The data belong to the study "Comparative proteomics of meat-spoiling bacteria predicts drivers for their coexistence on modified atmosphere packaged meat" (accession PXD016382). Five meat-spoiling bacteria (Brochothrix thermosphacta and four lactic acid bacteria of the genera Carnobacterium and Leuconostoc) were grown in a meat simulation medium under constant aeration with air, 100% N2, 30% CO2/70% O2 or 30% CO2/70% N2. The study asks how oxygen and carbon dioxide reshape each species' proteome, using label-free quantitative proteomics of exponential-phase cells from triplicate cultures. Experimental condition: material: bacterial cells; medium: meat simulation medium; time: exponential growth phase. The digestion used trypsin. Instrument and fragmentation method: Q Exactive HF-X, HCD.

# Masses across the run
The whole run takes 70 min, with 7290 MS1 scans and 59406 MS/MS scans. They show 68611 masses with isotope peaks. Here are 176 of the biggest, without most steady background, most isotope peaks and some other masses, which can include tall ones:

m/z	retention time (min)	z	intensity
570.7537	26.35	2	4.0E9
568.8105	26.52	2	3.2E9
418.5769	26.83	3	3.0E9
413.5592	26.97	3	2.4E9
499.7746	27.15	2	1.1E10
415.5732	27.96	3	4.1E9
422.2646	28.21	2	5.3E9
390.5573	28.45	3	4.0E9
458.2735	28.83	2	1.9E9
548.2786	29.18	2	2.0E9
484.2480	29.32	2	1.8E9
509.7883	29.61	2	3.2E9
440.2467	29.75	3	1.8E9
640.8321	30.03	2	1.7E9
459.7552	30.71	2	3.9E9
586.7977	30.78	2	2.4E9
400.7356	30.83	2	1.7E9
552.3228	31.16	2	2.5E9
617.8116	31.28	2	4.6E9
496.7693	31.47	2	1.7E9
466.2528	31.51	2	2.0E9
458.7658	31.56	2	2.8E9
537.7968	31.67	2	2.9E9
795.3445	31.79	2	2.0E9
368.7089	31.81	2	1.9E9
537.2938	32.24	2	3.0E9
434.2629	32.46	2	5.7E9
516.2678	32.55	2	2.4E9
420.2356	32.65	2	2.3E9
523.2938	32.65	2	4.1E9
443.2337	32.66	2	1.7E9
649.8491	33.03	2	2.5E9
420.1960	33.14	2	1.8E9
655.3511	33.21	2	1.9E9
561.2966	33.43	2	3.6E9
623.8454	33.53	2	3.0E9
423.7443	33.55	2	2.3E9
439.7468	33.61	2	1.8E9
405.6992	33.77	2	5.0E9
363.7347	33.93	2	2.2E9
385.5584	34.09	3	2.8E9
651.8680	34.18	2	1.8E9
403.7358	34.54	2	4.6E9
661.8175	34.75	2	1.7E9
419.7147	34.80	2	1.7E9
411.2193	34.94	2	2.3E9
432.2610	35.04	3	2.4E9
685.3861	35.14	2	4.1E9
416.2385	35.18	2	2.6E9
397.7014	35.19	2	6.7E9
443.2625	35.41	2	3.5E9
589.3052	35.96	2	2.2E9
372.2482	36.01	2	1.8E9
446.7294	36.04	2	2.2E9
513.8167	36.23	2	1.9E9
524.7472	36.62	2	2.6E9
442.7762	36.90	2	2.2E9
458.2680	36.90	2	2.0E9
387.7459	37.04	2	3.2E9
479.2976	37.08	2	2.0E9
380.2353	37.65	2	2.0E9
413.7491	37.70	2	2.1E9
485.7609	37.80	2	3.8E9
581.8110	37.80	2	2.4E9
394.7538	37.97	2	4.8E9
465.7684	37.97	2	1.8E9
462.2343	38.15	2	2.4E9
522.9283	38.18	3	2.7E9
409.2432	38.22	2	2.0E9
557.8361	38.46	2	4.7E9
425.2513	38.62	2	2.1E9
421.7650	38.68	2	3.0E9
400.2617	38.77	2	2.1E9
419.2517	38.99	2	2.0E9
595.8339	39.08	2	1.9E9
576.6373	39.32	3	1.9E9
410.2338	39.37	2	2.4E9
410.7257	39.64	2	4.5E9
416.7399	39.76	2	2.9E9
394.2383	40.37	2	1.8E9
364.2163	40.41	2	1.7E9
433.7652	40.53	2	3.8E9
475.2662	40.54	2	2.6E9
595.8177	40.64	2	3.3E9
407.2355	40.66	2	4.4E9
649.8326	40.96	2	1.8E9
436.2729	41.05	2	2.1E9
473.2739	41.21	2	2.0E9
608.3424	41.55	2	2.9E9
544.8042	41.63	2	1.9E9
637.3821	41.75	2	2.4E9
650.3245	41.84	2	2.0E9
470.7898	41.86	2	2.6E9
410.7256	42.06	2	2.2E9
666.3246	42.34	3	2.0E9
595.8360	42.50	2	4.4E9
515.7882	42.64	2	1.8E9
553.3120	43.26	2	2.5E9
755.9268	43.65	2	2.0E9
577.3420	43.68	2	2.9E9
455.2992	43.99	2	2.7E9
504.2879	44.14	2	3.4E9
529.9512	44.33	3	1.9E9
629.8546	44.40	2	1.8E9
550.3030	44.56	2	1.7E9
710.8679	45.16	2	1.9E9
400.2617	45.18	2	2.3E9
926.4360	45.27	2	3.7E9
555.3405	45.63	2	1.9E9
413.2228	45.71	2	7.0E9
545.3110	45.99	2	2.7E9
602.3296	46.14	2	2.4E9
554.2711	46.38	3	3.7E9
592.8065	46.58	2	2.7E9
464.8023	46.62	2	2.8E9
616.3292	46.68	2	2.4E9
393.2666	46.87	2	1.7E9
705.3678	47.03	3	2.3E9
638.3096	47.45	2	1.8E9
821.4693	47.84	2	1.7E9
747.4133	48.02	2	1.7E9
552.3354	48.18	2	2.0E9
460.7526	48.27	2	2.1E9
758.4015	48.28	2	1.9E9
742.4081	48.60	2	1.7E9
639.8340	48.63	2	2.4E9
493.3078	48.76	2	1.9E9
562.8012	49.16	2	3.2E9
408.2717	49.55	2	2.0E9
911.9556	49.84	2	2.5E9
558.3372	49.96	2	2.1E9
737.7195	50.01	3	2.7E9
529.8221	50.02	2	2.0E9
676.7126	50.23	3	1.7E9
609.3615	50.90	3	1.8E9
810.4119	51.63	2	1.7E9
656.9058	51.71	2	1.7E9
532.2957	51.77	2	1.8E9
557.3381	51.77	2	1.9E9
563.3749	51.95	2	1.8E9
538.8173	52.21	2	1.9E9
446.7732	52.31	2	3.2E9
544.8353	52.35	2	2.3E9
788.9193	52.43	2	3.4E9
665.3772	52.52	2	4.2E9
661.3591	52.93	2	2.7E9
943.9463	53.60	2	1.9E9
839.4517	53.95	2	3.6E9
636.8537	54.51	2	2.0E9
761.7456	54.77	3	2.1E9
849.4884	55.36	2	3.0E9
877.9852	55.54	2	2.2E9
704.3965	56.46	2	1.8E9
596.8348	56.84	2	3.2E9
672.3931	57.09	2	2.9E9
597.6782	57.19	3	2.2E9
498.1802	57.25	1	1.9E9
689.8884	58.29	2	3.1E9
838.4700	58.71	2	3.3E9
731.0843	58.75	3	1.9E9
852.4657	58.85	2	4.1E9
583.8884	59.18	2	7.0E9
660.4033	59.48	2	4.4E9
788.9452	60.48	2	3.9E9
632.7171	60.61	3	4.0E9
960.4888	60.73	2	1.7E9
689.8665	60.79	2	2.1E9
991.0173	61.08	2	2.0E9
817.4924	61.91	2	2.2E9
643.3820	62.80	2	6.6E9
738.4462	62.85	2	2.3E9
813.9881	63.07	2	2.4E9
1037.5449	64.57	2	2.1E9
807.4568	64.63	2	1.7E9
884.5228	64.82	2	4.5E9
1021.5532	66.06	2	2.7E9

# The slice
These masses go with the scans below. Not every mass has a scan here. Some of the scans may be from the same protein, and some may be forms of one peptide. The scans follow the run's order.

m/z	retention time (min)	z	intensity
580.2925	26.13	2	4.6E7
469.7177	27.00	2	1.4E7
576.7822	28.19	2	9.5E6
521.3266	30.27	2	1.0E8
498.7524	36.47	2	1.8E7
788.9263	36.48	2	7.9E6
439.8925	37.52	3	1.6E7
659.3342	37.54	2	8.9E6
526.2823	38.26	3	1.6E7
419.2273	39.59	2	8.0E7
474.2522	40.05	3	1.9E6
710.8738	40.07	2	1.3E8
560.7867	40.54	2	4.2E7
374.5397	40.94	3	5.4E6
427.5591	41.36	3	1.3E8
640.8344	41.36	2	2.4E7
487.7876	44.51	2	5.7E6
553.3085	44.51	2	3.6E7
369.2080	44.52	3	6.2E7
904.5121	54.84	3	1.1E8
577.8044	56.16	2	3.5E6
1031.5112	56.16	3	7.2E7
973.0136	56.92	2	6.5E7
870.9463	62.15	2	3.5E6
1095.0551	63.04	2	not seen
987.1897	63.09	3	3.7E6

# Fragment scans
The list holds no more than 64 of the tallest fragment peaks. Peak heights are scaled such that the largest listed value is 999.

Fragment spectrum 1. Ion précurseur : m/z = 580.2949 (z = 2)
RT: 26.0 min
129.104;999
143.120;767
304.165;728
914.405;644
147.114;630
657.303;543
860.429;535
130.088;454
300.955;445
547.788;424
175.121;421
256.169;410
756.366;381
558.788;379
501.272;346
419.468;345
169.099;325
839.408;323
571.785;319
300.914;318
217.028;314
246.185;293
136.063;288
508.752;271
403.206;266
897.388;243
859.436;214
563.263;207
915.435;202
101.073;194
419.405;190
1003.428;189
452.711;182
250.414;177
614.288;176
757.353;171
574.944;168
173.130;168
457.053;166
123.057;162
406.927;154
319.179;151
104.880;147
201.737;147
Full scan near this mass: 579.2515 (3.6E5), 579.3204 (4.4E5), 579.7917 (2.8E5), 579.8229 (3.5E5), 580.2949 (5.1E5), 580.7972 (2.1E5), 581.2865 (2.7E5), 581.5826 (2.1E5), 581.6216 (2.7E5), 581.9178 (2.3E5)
Peptide candidates: unknown

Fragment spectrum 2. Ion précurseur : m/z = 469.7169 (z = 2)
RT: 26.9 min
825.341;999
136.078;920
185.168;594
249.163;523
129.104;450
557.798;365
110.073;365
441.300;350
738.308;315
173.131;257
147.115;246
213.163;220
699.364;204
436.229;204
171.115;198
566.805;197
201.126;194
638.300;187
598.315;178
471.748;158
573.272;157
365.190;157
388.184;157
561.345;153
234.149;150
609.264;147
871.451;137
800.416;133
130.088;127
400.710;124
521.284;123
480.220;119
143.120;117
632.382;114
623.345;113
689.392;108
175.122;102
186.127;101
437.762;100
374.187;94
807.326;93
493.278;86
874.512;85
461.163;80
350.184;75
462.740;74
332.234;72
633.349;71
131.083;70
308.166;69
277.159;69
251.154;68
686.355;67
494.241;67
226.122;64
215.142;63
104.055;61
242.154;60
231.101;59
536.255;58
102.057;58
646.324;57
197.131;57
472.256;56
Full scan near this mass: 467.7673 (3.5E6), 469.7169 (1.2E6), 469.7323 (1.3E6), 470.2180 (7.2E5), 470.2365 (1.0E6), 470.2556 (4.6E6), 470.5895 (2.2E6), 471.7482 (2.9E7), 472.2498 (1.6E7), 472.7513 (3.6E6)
Peptide candidates: {"ISEEDMSK": "99%"}
Source protein: Probable ergothioneine transporter EgtUBC (CNY62_00480, A0A1D2LYL4)
Ions assigned: imm E = 102.057, imm M = 104.055, y1-H2O+ = 129.104, y1-NH3+ = 130.088, y1+ = 147.115, a2+ = 173.131, b2+ = 201.126, y2+ = 234.149, y3+ = 365.190, y4+ = 480.220, y5+ = 609.264, y6+ = 738.308, y7-H2O+ = 807.326, y7+ = 825.341

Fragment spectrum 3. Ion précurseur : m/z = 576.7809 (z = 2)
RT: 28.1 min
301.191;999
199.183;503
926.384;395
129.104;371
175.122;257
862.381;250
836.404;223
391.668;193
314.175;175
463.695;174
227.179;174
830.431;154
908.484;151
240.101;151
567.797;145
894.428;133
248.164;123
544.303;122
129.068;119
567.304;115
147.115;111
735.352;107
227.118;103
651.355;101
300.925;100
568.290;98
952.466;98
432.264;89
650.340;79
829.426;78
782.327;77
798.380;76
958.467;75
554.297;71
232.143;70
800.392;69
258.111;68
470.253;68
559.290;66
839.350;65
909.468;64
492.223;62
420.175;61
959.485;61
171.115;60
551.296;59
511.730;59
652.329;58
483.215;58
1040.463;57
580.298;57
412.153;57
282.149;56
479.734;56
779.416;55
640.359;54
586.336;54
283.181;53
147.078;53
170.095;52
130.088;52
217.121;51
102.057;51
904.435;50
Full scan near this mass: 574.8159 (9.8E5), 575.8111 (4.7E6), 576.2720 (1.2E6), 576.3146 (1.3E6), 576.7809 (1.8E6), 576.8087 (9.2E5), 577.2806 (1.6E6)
Peptide candidates: {"IISGPEM(ox)M(ox)SR": "90%"}
Source protein: Ribonuclease J (rnjB, A0A1D2KR52)
Ions assigned: imm E = 102.057, y1+ = 175.122, a2+ = 199.183, b2+ = 227.179, y6++ = 391.668, y7++ = 420.175, y8++ = 463.695, y9-NH3++ = 511.730, y6+ = 782.327, y7+ = 839.350, y8-CH4SO+ = 862.381, y8+ = 926.384
Likely co-fragmented peptide: QAVANDATGTC(cam)GIGHTR (3+, m/z 576.95): y4+ = 470.253, y6+ = 640.359, y7+ = 800.392, y9+ = 958.467

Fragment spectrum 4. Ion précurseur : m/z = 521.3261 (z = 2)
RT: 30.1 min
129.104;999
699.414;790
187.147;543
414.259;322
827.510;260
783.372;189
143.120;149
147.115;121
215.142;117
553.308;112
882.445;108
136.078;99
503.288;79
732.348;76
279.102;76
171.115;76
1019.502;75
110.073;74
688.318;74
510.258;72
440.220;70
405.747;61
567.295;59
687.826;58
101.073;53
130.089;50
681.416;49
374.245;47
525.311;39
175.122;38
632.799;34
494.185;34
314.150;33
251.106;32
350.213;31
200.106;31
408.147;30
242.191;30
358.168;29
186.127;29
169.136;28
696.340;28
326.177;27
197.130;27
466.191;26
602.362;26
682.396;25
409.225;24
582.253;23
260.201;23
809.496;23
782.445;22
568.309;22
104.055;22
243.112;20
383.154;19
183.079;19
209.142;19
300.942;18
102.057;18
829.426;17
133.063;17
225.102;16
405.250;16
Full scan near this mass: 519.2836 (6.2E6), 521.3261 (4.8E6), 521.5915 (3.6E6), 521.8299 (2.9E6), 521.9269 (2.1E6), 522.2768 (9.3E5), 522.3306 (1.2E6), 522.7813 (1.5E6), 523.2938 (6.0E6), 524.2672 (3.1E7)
Peptide candidates: {"TIKPVENIK": "99%"}
Source protein: Ribonuclease J (rnjB, A0A1D2KR52)
Ions assigned: imm E = 102.057, y1-H2O+ = 129.104, y1-NH3+ = 130.089, y1+ = 147.115, a2+ = 187.147, b2-H2O+ = 197.130, b2+ = 215.142, y2-H2O+ = 242.191, y2+ = 260.201, int PVE = 326.177, y6++ = 350.213, y3+ = 374.245, y7-H2O++ = 405.250, y7-NH3++ = 405.747, y7++ = 414.259, int PVEN = 440.220, y4+ = 503.288, int PVENI = 553.308, y5+ = 602.362, y6+ = 699.414, b7+ = 782.445, y7-H2O+ = 809.496, y7+ = 827.510

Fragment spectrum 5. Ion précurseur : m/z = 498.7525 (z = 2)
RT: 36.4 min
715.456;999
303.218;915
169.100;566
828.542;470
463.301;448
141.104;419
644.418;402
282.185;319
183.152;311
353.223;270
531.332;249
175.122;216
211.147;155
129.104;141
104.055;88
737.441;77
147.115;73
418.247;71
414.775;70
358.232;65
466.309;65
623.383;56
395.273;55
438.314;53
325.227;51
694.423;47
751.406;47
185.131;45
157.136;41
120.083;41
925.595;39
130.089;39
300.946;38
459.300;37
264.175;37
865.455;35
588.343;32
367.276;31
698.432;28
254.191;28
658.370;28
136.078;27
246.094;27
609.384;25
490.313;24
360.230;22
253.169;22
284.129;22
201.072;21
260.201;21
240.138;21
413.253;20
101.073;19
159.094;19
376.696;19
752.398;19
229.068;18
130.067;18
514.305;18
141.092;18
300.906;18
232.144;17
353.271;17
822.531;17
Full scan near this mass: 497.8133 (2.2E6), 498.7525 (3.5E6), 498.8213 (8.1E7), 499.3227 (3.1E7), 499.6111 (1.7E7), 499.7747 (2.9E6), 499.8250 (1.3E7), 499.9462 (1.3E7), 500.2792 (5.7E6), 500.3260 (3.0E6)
Peptide candidates: {"MNYEVNVK": "90%"}
Source protein: Probable ergothioneine transporter EgtUBC (CNY62_00480, A0A1D2LYL4)
Ions assigned: imm M = 104.055, y1-H2O+ = 129.104, y1-NH3+ = 130.089, imm Y = 136.078, y1+ = 147.115, b2-NH3+ = 229.068, b2+ = 246.094, y3+ = 360.230, y4+ = 459.300, y5+ = 588.343, y6+ = 751.406, y7+ = 865.455

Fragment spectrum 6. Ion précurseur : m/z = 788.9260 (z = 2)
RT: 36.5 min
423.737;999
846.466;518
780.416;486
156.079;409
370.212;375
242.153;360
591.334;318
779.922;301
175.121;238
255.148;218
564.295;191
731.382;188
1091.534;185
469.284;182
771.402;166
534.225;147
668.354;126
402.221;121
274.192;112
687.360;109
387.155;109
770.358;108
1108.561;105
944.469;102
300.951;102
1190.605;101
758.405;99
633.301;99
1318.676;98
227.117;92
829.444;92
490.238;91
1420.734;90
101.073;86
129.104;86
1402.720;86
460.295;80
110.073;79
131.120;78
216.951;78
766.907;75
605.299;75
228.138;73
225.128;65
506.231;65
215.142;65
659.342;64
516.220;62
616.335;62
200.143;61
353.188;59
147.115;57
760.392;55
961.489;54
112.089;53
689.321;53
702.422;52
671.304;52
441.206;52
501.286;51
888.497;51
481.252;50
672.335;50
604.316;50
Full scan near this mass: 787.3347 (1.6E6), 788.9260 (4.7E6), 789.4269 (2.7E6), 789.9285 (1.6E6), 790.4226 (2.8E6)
Peptide candidates: {"LQQVFDAASATNRR": "90%"}
Source protein: Ribonuclease J (rnjB, A0A1D2KR52)
Ions assigned: imm Q = 101.073, imm R-NH3 = 112.089, y1+ = 175.121, int QV-CO = 200.143, b2-NH3+ = 225.128, int QV = 228.138, b2+ = 242.153, b3-NH3+ = 353.188, b3+ = 370.212, y8++ = 423.737, b4+ = 469.284, y9++ = 481.252, int QVFD = 490.238, y11++ = 604.316, y12-H2O++ = 659.342, y12++ = 668.354, y6-NH3+ = 687.360, b6+ = 731.382, y7-NH3+ = 758.405, prec-H2O++ = 779.922, prec-NH3++ = 780.416, y8-NH3+ = 829.444, y8+ = 846.466, y9-NH3+ = 944.469, y9+ = 961.489, y10-NH3+ = 1091.534, y10+ = 1108.561, y11-NH3+ = 1190.605, y12-NH3+ = 1318.676, b13+ = 1402.720

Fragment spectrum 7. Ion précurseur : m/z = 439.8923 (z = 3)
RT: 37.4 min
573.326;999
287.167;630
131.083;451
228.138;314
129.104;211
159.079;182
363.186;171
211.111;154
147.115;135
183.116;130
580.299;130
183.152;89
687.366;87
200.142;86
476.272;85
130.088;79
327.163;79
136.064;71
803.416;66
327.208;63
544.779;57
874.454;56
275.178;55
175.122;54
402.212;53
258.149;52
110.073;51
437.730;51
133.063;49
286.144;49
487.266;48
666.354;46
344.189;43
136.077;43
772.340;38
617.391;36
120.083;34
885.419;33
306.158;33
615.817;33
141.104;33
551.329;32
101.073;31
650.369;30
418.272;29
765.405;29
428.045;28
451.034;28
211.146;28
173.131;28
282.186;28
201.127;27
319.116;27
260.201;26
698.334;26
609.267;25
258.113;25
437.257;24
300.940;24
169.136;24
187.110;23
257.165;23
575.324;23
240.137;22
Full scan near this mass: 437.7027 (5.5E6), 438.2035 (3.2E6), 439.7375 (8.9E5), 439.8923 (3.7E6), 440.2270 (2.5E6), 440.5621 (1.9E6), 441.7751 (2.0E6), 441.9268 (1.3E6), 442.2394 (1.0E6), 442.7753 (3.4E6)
Peptide candidates: {"SAADVAHDYLQK": "99%"}
Source protein: Probable ergothioneine transporter EgtUBC (CNY62_00480, A0A1D2LYL4)
Ions assigned: imm Q = 101.073, imm H = 110.073, y1-H2O+ = 129.104, y1-NH3+ = 130.088, a2+ = 131.083, imm Y = 136.077, y1+ = 147.115, b2+ = 159.079, y2-H2O+ = 257.165, int AAD = 258.113, y2-NH3+ = 258.149, y2+ = 275.178, int ADV = 286.144, y6++ = 402.212, y7++ = 437.730, y8++ = 487.266, y9++ = 544.779, y4+ = 551.329, y10++ = 580.299, y11++ = 615.817, y5+ = 666.354, y6+ = 803.416, y7+ = 874.454

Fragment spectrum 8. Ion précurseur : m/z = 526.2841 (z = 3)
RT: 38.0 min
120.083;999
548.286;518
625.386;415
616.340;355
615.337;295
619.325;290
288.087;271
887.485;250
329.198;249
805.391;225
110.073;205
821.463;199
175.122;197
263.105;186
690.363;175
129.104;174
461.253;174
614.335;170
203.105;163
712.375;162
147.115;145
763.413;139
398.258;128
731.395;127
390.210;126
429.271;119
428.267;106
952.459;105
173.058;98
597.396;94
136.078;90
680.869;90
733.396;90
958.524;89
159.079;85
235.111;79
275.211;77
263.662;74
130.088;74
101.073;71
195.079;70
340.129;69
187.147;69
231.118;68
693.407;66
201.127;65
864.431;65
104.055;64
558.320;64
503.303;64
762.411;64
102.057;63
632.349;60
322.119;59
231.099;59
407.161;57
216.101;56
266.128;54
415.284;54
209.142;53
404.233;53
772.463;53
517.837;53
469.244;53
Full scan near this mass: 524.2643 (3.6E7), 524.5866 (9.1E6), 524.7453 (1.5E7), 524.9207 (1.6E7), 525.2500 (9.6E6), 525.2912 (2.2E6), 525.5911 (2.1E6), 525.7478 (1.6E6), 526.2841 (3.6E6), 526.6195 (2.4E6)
Peptide candidates: {"RLQQVFDAASATNR": "99%"}
Source protein: Ribonuclease J (rnjB, A0A1D2KR52)
Ions assigned: imm Q = 101.073, imm F = 120.083, int AS = 159.079, y1+ = 175.122, int TN = 216.101, int FD-CO = 235.111, int FD = 263.105, b4++ = 263.662, b3+ = 398.258, y4+ = 461.253, y5+ = 548.286, y6+ = 619.325, b5+ = 625.386, y7+ = 690.363, b6+ = 772.463, y8+ = 805.391, b7+ = 887.485, y9+ = 952.459, b8+ = 958.524

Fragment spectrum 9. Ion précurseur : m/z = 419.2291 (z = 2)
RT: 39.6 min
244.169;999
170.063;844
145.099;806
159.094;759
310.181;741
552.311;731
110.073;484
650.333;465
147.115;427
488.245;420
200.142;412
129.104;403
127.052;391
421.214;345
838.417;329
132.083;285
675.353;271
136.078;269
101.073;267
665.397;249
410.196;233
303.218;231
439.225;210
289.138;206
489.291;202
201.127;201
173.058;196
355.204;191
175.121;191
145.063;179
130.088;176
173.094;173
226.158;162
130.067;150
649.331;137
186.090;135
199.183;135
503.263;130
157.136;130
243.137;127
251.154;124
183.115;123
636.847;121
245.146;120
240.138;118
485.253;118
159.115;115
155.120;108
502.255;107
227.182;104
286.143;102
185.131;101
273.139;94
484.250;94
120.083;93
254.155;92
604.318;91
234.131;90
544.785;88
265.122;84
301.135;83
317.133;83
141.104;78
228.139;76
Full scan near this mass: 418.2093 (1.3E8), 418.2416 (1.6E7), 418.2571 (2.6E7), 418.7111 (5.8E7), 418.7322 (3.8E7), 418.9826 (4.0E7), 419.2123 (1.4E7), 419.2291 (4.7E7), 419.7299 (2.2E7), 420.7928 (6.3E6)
Peptide candidates: {"GDILEYK": "99%"}
Source protein: Ribonuclease J (rnjB, A0A1D2KR52)
Ions assigned: y1-H2O+ = 129.104, y1-NH3+ = 130.088, imm Y = 136.078, a2+ = 145.063, y1+ = 147.115, b2+ = 173.058, b3+ = 286.143, y2+ = 310.181, y3-H2O+ = 421.214, y3+ = 439.225, y4+ = 552.311, y5+ = 665.397

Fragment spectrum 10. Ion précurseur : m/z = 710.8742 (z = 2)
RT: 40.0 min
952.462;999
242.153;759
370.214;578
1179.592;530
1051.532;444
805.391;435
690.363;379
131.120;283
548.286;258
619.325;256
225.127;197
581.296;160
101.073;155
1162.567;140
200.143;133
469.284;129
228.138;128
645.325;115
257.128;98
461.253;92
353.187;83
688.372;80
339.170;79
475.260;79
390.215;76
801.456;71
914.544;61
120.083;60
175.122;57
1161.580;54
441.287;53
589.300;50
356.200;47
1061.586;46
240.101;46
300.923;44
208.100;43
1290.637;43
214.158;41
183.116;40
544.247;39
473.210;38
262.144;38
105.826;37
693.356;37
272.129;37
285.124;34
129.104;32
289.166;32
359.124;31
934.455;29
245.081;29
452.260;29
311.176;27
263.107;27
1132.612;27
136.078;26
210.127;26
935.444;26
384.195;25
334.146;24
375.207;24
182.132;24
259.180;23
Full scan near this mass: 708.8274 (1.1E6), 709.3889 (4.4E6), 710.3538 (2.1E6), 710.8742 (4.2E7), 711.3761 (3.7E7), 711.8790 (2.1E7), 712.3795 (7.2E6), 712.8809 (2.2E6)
Compared with scan 8, this peptide measures about 156.10 Da lighter. Shared peaks include that scan's y1+, y4+, y5+, y6+, y7+, y8+ and y9+. Shifted by that mass: that scan's b3+ to 242.153 (b2+ here), b5+ to 469.284 (b4+ here).
Peptide candidates: {"LQQVFDAASATNR": "99%"}
Source protein: Ribonuclease J (rnjB, A0A1D2KR52)
Ions assigned: imm Q = 101.073, imm F = 120.083, y1+ = 175.122, int QV-CO = 200.143, a2+ = 214.158, b2-NH3+ = 225.127, int QV = 228.138, b2+ = 242.153, int QQ = 257.128, int FD = 263.107, y2+ = 289.166, int FDA = 334.146, b3-NH3+ = 353.187, int QQV = 356.200, b3+ = 370.214, int QVF = 375.207, y3+ = 390.215, a4+ = 441.287, b4-NH3+ = 452.260, y4+ = 461.253, b4+ = 469.284, y5+ = 548.286, y11-H2O++ = 581.296, y6+ = 619.325, y12-H2O++ = 645.325, y7+ = 690.363, y8+ = 805.391, y9-H2O+ = 934.455, y9-NH3+ = 935.444, y9+ = 952.462, y10+ = 1051.532, y11-H2O+ = 1161.580, y11-NH3+ = 1162.567, y11+ = 1179.592, y12-NH3+ = 1290.637
Likely co-fragmented peptide: TSTAM(ox)LIVNPSSGK (2+, m/z 711.38): y5+ = 475.260, y6+ = 589.300, y7+ = 688.372, y8+ = 801.456, y9+ = 914.544, y10+ = 1061.586, y11+ = 1132.612

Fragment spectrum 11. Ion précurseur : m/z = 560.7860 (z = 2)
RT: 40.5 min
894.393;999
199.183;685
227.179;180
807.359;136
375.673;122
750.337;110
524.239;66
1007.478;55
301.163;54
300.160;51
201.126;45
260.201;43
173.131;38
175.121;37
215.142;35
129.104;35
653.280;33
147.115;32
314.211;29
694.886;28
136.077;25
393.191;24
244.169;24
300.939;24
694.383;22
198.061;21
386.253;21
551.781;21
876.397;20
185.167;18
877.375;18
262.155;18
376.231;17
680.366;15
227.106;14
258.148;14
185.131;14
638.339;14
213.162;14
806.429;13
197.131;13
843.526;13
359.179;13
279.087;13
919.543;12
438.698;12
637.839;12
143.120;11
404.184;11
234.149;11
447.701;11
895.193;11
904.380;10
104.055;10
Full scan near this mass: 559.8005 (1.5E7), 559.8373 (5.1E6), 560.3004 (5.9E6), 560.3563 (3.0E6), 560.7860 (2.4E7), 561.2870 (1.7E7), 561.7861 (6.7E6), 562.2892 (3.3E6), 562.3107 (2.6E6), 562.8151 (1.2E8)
Against scan 3, this peptide measures about 31.99 Da lighter. Shared peaks include scan 3's b2+ and y1+. Shifted by that mass, divided by the ion's charge: that scan's y6+ to 750.337, y6++ to 375.673, y7+ to 807.359, y7++ to 404.184, y8+ to 894.393.
Peptide candidates: {"IISGPEMMSR": "99%"}
Source protein: Ribonuclease J (rnjB, A0A1D2KR52)
Ions assigned: imm M = 104.055, int IS-CO = 173.131, y1+ = 175.121, a2+ = 199.183, int IS = 201.126, int PE = 227.106, b2+ = 227.179, int ISG = 258.148, y2+ = 262.155, b3+ = 314.211, y6++ = 375.673, y7++ = 404.184, y8-H2O++ = 438.698, y8++ = 447.701, y4+ = 524.239, prec-H2O++ = 551.781, y5+ = 653.280, y6+ = 750.337, y7+ = 807.359, y8+ = 894.393, y9+ = 1007.478

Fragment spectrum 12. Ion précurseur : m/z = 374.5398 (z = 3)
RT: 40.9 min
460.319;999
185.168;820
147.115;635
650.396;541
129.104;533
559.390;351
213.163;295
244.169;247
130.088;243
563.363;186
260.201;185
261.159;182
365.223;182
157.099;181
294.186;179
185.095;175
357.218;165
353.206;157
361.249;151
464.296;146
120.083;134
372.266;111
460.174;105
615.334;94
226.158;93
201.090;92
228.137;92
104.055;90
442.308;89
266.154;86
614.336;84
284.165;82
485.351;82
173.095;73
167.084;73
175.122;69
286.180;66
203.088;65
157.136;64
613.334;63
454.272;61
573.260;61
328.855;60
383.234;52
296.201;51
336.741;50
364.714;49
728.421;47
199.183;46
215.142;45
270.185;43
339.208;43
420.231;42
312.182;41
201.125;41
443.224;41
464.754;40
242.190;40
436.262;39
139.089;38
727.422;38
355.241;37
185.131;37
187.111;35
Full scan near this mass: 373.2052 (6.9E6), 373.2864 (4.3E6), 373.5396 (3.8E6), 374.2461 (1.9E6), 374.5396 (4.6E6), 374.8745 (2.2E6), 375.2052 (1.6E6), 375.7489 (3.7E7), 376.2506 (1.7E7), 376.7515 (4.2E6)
Peptide candidates: {"MMM(ox)NLLKPK": "70%", "M(ox)MMNLLKPK": "15%", "MM(ox)MNLLKPK": "15%"}
Source protein: Ribonuclease J (rnjB, A0A1D2KR52)
Ions assigned (top candidate): imm M = 104.055, y1-NH3+ = 130.088, y1+ = 147.115, y2+ = 244.169, y3+ = 372.266, y4+ = 485.351

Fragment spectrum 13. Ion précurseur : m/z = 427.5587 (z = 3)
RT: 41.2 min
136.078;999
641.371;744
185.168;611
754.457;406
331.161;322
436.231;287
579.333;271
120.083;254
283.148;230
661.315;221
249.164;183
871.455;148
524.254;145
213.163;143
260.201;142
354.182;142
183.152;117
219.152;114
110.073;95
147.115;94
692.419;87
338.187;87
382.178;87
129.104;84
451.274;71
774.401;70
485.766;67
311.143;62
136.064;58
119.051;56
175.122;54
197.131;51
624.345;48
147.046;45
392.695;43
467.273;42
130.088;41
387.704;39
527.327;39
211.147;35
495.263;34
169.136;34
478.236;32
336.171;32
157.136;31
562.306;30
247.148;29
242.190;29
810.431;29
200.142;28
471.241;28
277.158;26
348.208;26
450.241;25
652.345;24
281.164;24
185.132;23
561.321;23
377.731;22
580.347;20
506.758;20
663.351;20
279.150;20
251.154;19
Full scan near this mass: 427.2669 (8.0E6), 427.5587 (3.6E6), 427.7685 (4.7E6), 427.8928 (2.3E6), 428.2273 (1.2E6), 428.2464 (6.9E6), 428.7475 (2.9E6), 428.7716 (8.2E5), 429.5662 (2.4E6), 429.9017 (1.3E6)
Peptide candidates: {"YFVPIHGEYR": "99%"}
Source protein: Ribonuclease J (rnjB, A0A1D2KR52)
Ions assigned: imm H = 110.073, imm F = 120.083, imm Y = 136.078, int VP-CO = 169.136, y1+ = 175.122, int PI-CO = 183.152, int VP = 197.131, int PI = 211.147, int FV-CO = 219.152, int FV = 247.148, int IH = 251.154, a2+ = 283.148, b2+ = 311.143, y5++ = 331.161, y2+ = 338.187, int PIH = 348.208, y6++ = 387.704, y7++ = 436.231, y8++ = 485.766, y4+ = 524.254, y5+ = 661.315, y6+ = 774.401, y7+ = 871.455

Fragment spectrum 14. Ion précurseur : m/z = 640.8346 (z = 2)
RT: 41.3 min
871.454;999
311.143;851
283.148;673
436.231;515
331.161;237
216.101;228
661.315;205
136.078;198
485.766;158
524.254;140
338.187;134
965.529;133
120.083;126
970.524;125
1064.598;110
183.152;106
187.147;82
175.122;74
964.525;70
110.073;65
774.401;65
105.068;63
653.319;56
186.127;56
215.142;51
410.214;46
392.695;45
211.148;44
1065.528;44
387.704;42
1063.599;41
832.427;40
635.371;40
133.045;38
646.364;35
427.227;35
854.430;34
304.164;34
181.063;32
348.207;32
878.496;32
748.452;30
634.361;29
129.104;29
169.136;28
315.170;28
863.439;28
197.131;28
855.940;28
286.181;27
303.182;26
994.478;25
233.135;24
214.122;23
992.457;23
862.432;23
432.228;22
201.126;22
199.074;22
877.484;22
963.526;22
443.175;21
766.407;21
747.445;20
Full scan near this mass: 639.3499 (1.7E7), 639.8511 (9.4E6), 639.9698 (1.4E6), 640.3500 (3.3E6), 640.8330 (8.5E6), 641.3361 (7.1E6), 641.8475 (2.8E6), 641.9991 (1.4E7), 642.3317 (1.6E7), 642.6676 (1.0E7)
Same neutral mass as scan 13, at another charge and at about the same time. Recurring here: that scan's y4+, y5+, y5++, y6+, y6++, y7+, y7++ and y8++.
Peptide candidates: {"YFVPIHGEYR": "99%"}
Source protein: Ribonuclease J (rnjB, A0A1D2KR52)
Ions assigned: imm H = 110.073, imm F = 120.083, imm Y = 136.078, int VP-CO = 169.136, y1+ = 175.122, int PI-CO = 183.152, int VP = 197.131, int PI = 211.148, a2+ = 283.148, b2+ = 311.143, y5++ = 331.161, y2+ = 338.187, int PIH = 348.207, y6++ = 387.704, b3+ = 410.214, y7-H2O++ = 427.227, y7++ = 436.231, y8++ = 485.766, y4+ = 524.254, y5+ = 661.315, y6+ = 774.401, y7-NH3+ = 854.430, y7+ = 871.454, y8+ = 970.524
Likely co-fragmented peptide: HGM(ox)TPIIC(cam)C(cam)GETLEQR (3+, m/z 639.97): y2+ = 303.182, y3+ = 432.228, b4+ = 443.175, y5+ = 646.364, b6+ = 653.319, b7+ = 766.407, y7+ = 832.427, y8+ = 992.457

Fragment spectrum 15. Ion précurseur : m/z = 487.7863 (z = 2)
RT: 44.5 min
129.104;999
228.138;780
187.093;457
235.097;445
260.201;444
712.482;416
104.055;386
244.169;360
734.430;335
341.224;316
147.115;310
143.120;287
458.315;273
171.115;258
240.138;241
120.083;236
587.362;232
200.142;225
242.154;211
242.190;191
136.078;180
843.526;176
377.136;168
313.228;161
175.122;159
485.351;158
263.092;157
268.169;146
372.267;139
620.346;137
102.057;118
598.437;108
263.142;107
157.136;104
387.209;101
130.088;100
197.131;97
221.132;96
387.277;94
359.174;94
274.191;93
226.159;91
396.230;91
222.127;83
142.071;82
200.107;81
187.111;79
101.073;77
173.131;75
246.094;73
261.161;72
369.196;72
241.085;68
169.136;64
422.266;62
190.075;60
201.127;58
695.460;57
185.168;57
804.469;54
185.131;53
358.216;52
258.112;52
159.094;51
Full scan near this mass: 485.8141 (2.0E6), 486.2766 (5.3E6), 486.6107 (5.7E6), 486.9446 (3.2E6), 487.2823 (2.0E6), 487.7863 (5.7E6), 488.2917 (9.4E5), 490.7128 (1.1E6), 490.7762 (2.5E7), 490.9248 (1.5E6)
Peptide candidates: {"MMNLLKPK": "99%"}
Source protein: Ribonuclease J (rnjB, A0A1D2KR52)
Ions assigned: imm M = 104.055, y1-H2O+ = 129.104, y1-NH3+ = 130.088, y1+ = 147.115, y2-H2O+ = 226.159, a2+ = 235.097, y2+ = 244.169, b2+ = 263.092, int NLL = 341.224, y3+ = 372.267, b3+ = 377.136, y7++ = 422.266, y4+ = 485.351, y5+ = 598.437, y6-NH3+ = 695.460, y6+ = 712.482, y7+ = 843.526

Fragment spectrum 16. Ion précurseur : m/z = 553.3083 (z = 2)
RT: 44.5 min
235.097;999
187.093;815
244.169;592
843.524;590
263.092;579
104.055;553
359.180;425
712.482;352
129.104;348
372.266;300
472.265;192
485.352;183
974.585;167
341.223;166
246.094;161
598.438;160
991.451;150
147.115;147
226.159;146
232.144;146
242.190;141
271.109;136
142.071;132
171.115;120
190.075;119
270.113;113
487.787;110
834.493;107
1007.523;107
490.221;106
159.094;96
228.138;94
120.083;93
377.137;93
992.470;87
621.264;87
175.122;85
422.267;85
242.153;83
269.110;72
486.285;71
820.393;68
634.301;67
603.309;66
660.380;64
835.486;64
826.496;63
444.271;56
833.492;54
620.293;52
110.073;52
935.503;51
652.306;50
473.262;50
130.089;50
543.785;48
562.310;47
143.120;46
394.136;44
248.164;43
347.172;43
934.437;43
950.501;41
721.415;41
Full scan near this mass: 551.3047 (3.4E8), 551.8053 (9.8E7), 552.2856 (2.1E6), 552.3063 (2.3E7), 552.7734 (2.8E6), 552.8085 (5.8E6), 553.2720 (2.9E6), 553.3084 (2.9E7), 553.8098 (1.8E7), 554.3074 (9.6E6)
Compared with scan 15, the neutral mass is about 131.04 Da heavier. The two peak together, so the shorter may have broken off the longer in the ion source. Recurring here: scan 15's y1+, y2+, y3+, y4+, y5+, y6+, y7+ and y7++.
Peptide candidates: {"MMMNLLKPK": "99%"}
Source protein: Ribonuclease J (rnjB, A0A1D2KR52)
Ions assigned: imm M = 104.055, y1-H2O+ = 129.104, y1-NH3+ = 130.089, y1+ = 147.115, y2-H2O+ = 226.159, int NL = 228.138, a2+ = 235.097, int LK = 242.190, y2+ = 244.169, int MN = 246.094, b2+ = 263.092, int NLL = 341.223, int MNL = 359.180, y3+ = 372.266, int MMN = 377.137, b3+ = 394.136, y7++ = 422.267, int MNLL = 472.265, y4+ = 485.352, y8++ = 487.787, int MMNL = 490.221, y5+ = 598.438, b5+ = 621.264, y6+ = 712.482, y7-NH3+ = 826.496, y7+ = 843.524

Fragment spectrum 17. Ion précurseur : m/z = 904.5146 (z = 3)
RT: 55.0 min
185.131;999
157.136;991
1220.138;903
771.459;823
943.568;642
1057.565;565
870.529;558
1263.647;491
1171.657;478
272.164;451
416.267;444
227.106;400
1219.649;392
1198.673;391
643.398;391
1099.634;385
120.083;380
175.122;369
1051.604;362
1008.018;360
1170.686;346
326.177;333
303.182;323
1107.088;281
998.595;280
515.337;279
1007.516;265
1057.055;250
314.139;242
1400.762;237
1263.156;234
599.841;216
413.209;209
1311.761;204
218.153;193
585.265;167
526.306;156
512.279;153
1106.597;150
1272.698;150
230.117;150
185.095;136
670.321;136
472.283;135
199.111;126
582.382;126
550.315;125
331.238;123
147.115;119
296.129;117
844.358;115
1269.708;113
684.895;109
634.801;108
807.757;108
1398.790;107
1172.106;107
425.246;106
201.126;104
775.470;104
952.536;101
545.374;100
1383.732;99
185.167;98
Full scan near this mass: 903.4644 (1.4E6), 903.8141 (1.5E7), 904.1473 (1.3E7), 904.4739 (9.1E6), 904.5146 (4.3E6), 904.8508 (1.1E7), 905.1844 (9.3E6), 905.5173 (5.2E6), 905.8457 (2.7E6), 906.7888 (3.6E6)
Peptide candidates: {"LVNVRPGDTVFIGATNNPATETLLAK": "90%"}
Source protein: Ribonuclease J (rnjB, A0A1D2KR52)
Ions assigned: imm F = 120.083, y1+ = 147.115, a2+ = 185.167, y2-NH3+ = 201.126, y2+ = 218.153, int GAT = 230.117, y3+ = 331.238, y9++ = 472.283, b10++ = 526.306, y5+ = 545.374, b5+ = 582.382, b11++ = 599.841, b13++ = 684.895, y7+ = 775.470, y9+ = 943.568, b9+ = 952.536, b10+ = 1051.604, y21-NH3++ = 1057.055, y21-NH3++ isotope = 1057.565, a11+ = 1170.686, y11+ = 1171.657, b11+ = 1198.673, y12+ = 1272.698, b12+ = 1311.761, y14-NH3+ = 1383.732, y14+ = 1400.762
Likely co-fragmented peptide: ALSPEVVGEEHYEVATQVQQVLQR (3+, m/z 903.81): y1+ = 175.122, b2+ = 185.131, b3+ = 272.164, y2+ = 303.182, y3+ = 416.267, y4+ = 515.337, y5+ = 643.398, y6+ = 771.459, y7+ = 870.529, y8+ = 998.595, y9+ = 1099.634, y12+ = 1398.790

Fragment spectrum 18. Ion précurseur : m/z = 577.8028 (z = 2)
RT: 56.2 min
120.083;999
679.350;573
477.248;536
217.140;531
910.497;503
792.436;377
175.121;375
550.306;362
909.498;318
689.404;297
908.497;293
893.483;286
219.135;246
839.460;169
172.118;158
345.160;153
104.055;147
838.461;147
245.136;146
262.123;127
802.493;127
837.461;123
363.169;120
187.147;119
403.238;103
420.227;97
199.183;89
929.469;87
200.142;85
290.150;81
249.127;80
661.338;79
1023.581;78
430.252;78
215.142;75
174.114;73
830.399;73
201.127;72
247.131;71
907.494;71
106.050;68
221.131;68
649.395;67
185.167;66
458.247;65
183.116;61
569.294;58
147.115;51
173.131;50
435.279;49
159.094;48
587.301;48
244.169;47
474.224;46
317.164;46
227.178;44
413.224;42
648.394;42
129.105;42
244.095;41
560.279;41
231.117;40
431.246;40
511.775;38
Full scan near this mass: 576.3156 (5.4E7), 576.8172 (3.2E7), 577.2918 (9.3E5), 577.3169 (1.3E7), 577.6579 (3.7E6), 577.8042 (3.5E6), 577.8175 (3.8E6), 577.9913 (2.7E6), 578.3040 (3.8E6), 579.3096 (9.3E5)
Peptide candidates: {"GGFTLEFIDR": "99%"}
Source protein: Probable ergothioneine transporter EgtUBC (CNY62_00480, A0A1D2LYL4)
Ions assigned: imm F = 120.083, y1+ = 175.121, b3+ = 262.123, y2+ = 290.150, b4-H2O+ = 345.160, b4+ = 363.169, y3+ = 403.238, b5-H2O+ = 458.247, y8-H2O++ = 511.775, y4+ = 550.306, prec-NH3++ = 569.294, y5-H2O+ = 661.338, y5+ = 679.350, y6+ = 792.436, y7+ = 893.483

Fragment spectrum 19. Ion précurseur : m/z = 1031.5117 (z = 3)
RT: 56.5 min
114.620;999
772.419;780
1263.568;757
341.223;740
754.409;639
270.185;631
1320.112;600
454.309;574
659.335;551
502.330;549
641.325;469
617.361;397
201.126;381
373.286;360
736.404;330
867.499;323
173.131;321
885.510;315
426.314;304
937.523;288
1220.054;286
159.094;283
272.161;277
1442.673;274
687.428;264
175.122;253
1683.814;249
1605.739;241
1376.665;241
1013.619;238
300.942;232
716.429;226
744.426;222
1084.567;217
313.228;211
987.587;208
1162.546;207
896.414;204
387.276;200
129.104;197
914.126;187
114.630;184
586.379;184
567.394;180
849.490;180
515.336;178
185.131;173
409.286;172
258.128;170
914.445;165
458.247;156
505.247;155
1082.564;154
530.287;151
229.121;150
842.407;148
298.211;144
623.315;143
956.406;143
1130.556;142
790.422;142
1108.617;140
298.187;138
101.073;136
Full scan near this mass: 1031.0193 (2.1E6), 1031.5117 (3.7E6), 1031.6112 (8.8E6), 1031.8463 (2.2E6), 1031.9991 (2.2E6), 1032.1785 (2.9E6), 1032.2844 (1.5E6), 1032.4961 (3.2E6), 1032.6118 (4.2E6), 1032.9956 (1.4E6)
Peptide candidates: {"GVLALLSDSSEAEHPGYTSSDSVAAQEMLK": "90%"}
Source protein: Ribonuclease J (rnjB, A0A1D2KR52)
Ions assigned: imm Q = 101.073, a2+ = 129.104, b3+ = 270.185, a4+ = 313.228, b4+ = 341.223, a5+ = 426.314, b5+ = 454.309, b6+ = 567.394, y7-H2O+ = 772.419, y7+ = 790.422, y16++ = 842.407, y22++ = 1162.546, y23++ = 1220.054, y24++ = 1263.568, y25++ = 1320.112, y26++ = 1376.665, y16+ = 1683.814
Likely co-fragmented peptide: TVAWYDNEM(ox)SYTAQLVR (2+, m/z 1032.00): y1+ = 175.122, b2+ = 201.126, y3+ = 387.276, b4+ = 458.247, y4+ = 515.336, y5+ = 586.379, y6+ = 687.428, y8+ = 937.523, y9+ = 1084.567, y12+ = 1442.673, y13+ = 1605.739

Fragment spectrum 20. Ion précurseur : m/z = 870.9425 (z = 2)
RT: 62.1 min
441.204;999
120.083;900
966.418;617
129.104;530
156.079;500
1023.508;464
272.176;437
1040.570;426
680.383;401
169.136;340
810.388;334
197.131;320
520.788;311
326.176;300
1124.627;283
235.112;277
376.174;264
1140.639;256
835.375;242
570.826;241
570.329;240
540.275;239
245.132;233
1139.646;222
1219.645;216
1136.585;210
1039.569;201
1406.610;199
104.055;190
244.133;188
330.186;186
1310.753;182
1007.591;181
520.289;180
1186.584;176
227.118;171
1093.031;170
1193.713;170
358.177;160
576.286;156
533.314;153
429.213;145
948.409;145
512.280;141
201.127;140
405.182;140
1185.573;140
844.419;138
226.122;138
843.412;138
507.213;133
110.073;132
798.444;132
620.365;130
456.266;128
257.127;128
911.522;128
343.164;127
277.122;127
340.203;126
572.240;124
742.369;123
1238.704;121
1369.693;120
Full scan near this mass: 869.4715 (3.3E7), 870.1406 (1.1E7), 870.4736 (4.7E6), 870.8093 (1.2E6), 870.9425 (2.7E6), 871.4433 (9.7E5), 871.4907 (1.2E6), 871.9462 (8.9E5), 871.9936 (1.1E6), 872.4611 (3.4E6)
Peptide candidates: {"LSFEQINVSFFATTH": "99%"}
Source protein: Ribonuclease J (rnjB, A0A1D2KR52)
Ions assigned: imm H = 110.073, imm F = 120.083, y1+ = 156.079, b2+ = 201.127, y2+ = 257.127, b3-H2O+ = 330.186, y3+ = 358.177, int FEQ = 405.182, y4+ = 429.213, y5+ = 576.286, y7+ = 810.388, y9+ = 1023.508, y10+ = 1136.585

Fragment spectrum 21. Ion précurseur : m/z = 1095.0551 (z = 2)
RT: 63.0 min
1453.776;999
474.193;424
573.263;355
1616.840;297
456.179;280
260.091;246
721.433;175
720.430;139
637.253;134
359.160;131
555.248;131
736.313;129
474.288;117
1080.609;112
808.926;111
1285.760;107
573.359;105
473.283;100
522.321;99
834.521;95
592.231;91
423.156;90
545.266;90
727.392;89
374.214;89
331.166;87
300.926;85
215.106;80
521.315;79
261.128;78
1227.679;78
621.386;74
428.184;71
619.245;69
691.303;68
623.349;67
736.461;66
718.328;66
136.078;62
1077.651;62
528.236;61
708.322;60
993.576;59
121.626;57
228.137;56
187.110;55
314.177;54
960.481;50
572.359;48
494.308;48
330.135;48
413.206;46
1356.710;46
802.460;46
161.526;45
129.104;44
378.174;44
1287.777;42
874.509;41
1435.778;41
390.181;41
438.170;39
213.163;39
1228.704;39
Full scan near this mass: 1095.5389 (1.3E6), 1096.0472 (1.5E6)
Peptide candidates: {"SGDVDVYPEFSGTVLETFVK": "90%"}
Source protein: Probable ergothioneine transporter EgtUBC (CNY62_00480, A0A1D2LYL4)
Ions assigned: y1-H2O+ = 129.104, imm Y = 136.078, int DV-CO = 187.110, int VL = 213.163, int DV = 215.106, b3+ = 260.091, int YP = 261.128, int VDV = 314.177, int DVD = 330.135, a4+ = 331.166, b4+ = 359.160, b5-H2O+ = 456.179, b5+ = 474.193, y4+ = 494.308, a6+ = 545.266, b6-H2O+ = 555.248, b6+ = 573.263, y5+ = 623.349, y13++ = 727.392, y14++ = 808.926, y9+ = 993.576, y10+ = 1080.609, y11+ = 1227.679, y13-H2O+ = 1435.778, y13+ = 1453.776, y14+ = 1616.840

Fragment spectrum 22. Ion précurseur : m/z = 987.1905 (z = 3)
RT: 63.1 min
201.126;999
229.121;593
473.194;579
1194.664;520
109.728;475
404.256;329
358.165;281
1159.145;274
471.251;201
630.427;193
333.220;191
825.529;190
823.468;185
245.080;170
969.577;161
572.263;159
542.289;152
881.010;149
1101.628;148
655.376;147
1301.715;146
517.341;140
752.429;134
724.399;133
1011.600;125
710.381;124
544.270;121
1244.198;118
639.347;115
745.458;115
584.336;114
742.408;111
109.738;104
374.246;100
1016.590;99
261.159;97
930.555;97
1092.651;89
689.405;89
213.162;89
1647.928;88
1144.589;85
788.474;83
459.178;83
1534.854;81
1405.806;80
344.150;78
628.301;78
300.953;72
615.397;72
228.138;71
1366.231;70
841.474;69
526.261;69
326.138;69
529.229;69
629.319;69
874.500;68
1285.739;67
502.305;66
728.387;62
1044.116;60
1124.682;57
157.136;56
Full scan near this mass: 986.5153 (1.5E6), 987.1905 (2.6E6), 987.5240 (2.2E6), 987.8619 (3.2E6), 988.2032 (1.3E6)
Peptide candidates: {"DIEDVADDNLVIIESGHLGEPILQLNK": "99%"}
Source protein: Ribonuclease J (rnjB, A0A1D2KR52)
Ions assigned: a2+ = 201.126, int LV = 213.162, int NL = 228.138, b2+ = 229.121, int ED = 245.080, y2+ = 261.159, int EDV-H2O = 326.138, int EDV = 344.150, b3+ = 358.165, y3+ = 374.246, b4+ = 473.194, y4+ = 502.305, a5+ = 544.270, b5+ = 572.263, y5+ = 615.397, y7+ = 825.529, y16++ = 881.010, y17++ = 930.555, y9+ = 1011.600, y19++ = 1044.116, y20++ = 1101.628, y10+ = 1124.682, y21++ = 1159.145, y22++ = 1194.664, y23++ = 1244.198, y24++ = 1301.715, y25++ = 1366.231, y13+ = 1405.806, y14+ = 1534.854, y15+ = 1647.928

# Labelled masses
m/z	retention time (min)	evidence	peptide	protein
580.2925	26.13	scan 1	unknown	-
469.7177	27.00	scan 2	ISEEDMSK	Probable ergothioneine transporter EgtUBC (A0A1D2LYL4)
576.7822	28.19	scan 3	IISGPEM(ox)M(ox)SR	rnjB
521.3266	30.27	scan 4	TIKPVENIK	rnjB
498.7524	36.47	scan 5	MNYEVNVK	Probable ergothioneine transporter EgtUBC (A0A1D2LYL4)
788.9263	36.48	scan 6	LQQVFDAASATNRR	rnjB
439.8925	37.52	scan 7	SAADVAHDYLQK	Probable ergothioneine transporter EgtUBC (A0A1D2LYL4)
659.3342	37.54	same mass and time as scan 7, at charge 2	SAADVAHDYLQK	Probable ergothioneine transporter EgtUBC (A0A1D2LYL4)
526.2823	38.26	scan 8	RLQQVFDAASATNR	rnjB
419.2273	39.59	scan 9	GDILEYK	rnjB
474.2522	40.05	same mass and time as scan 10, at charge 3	LQQVFDAASATNR	rnjB
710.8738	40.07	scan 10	LQQVFDAASATNR	rnjB
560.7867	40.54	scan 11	IISGPEMMSR	rnjB
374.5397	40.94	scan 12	MMM(ox)NLLKPK (site uncertain)	rnjB
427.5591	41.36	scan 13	YFVPIHGEYR	rnjB
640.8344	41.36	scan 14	YFVPIHGEYR	rnjB
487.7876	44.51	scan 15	MMNLLKPK	rnjB
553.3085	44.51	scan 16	MMMNLLKPK	rnjB
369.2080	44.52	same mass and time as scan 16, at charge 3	MMMNLLKPK	rnjB
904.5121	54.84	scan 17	LVNVRPGDTVFIGATNNPATETLLAK	rnjB
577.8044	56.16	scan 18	GGFTLEFIDR	Probable ergothioneine transporter EgtUBC (A0A1D2LYL4)
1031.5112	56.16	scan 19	GVLALLSDSSEAEHPGYTSSDSVAAQEMLK	rnjB
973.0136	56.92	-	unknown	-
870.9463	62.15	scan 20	LSFEQINVSFFATTH	rnjB
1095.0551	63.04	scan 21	SGDVDVYPEFSGTVLETFVK	Probable ergothioneine transporter EgtUBC (A0A1D2LYL4)
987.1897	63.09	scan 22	DIEDVADDNLVIIESGHLGEPILQLNK	rnjB

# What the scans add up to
- Scans 2, 5, 7, 18 and 21: 5 peptides of Probable ergothioneine transporter EgtUBC (CNY62_00480, A0A1D2LYL4). These scans cover residues 283-302, 369-378, 470-485 and 488-499 of its 503 residues.
- Scans 3, 4, 6, 8, 9, 10, 11, 12, 13, 14, 15, 16, 17, 19, 20 and 22: 13 peptides of Ribonuclease J (rnjB, A0A1D2KR52). These scans cover residues 2-10, 129-143, 190-219, 239-253, 287-313, 321-346, 378-396, 421-427 and 482-491 of its 558 residues.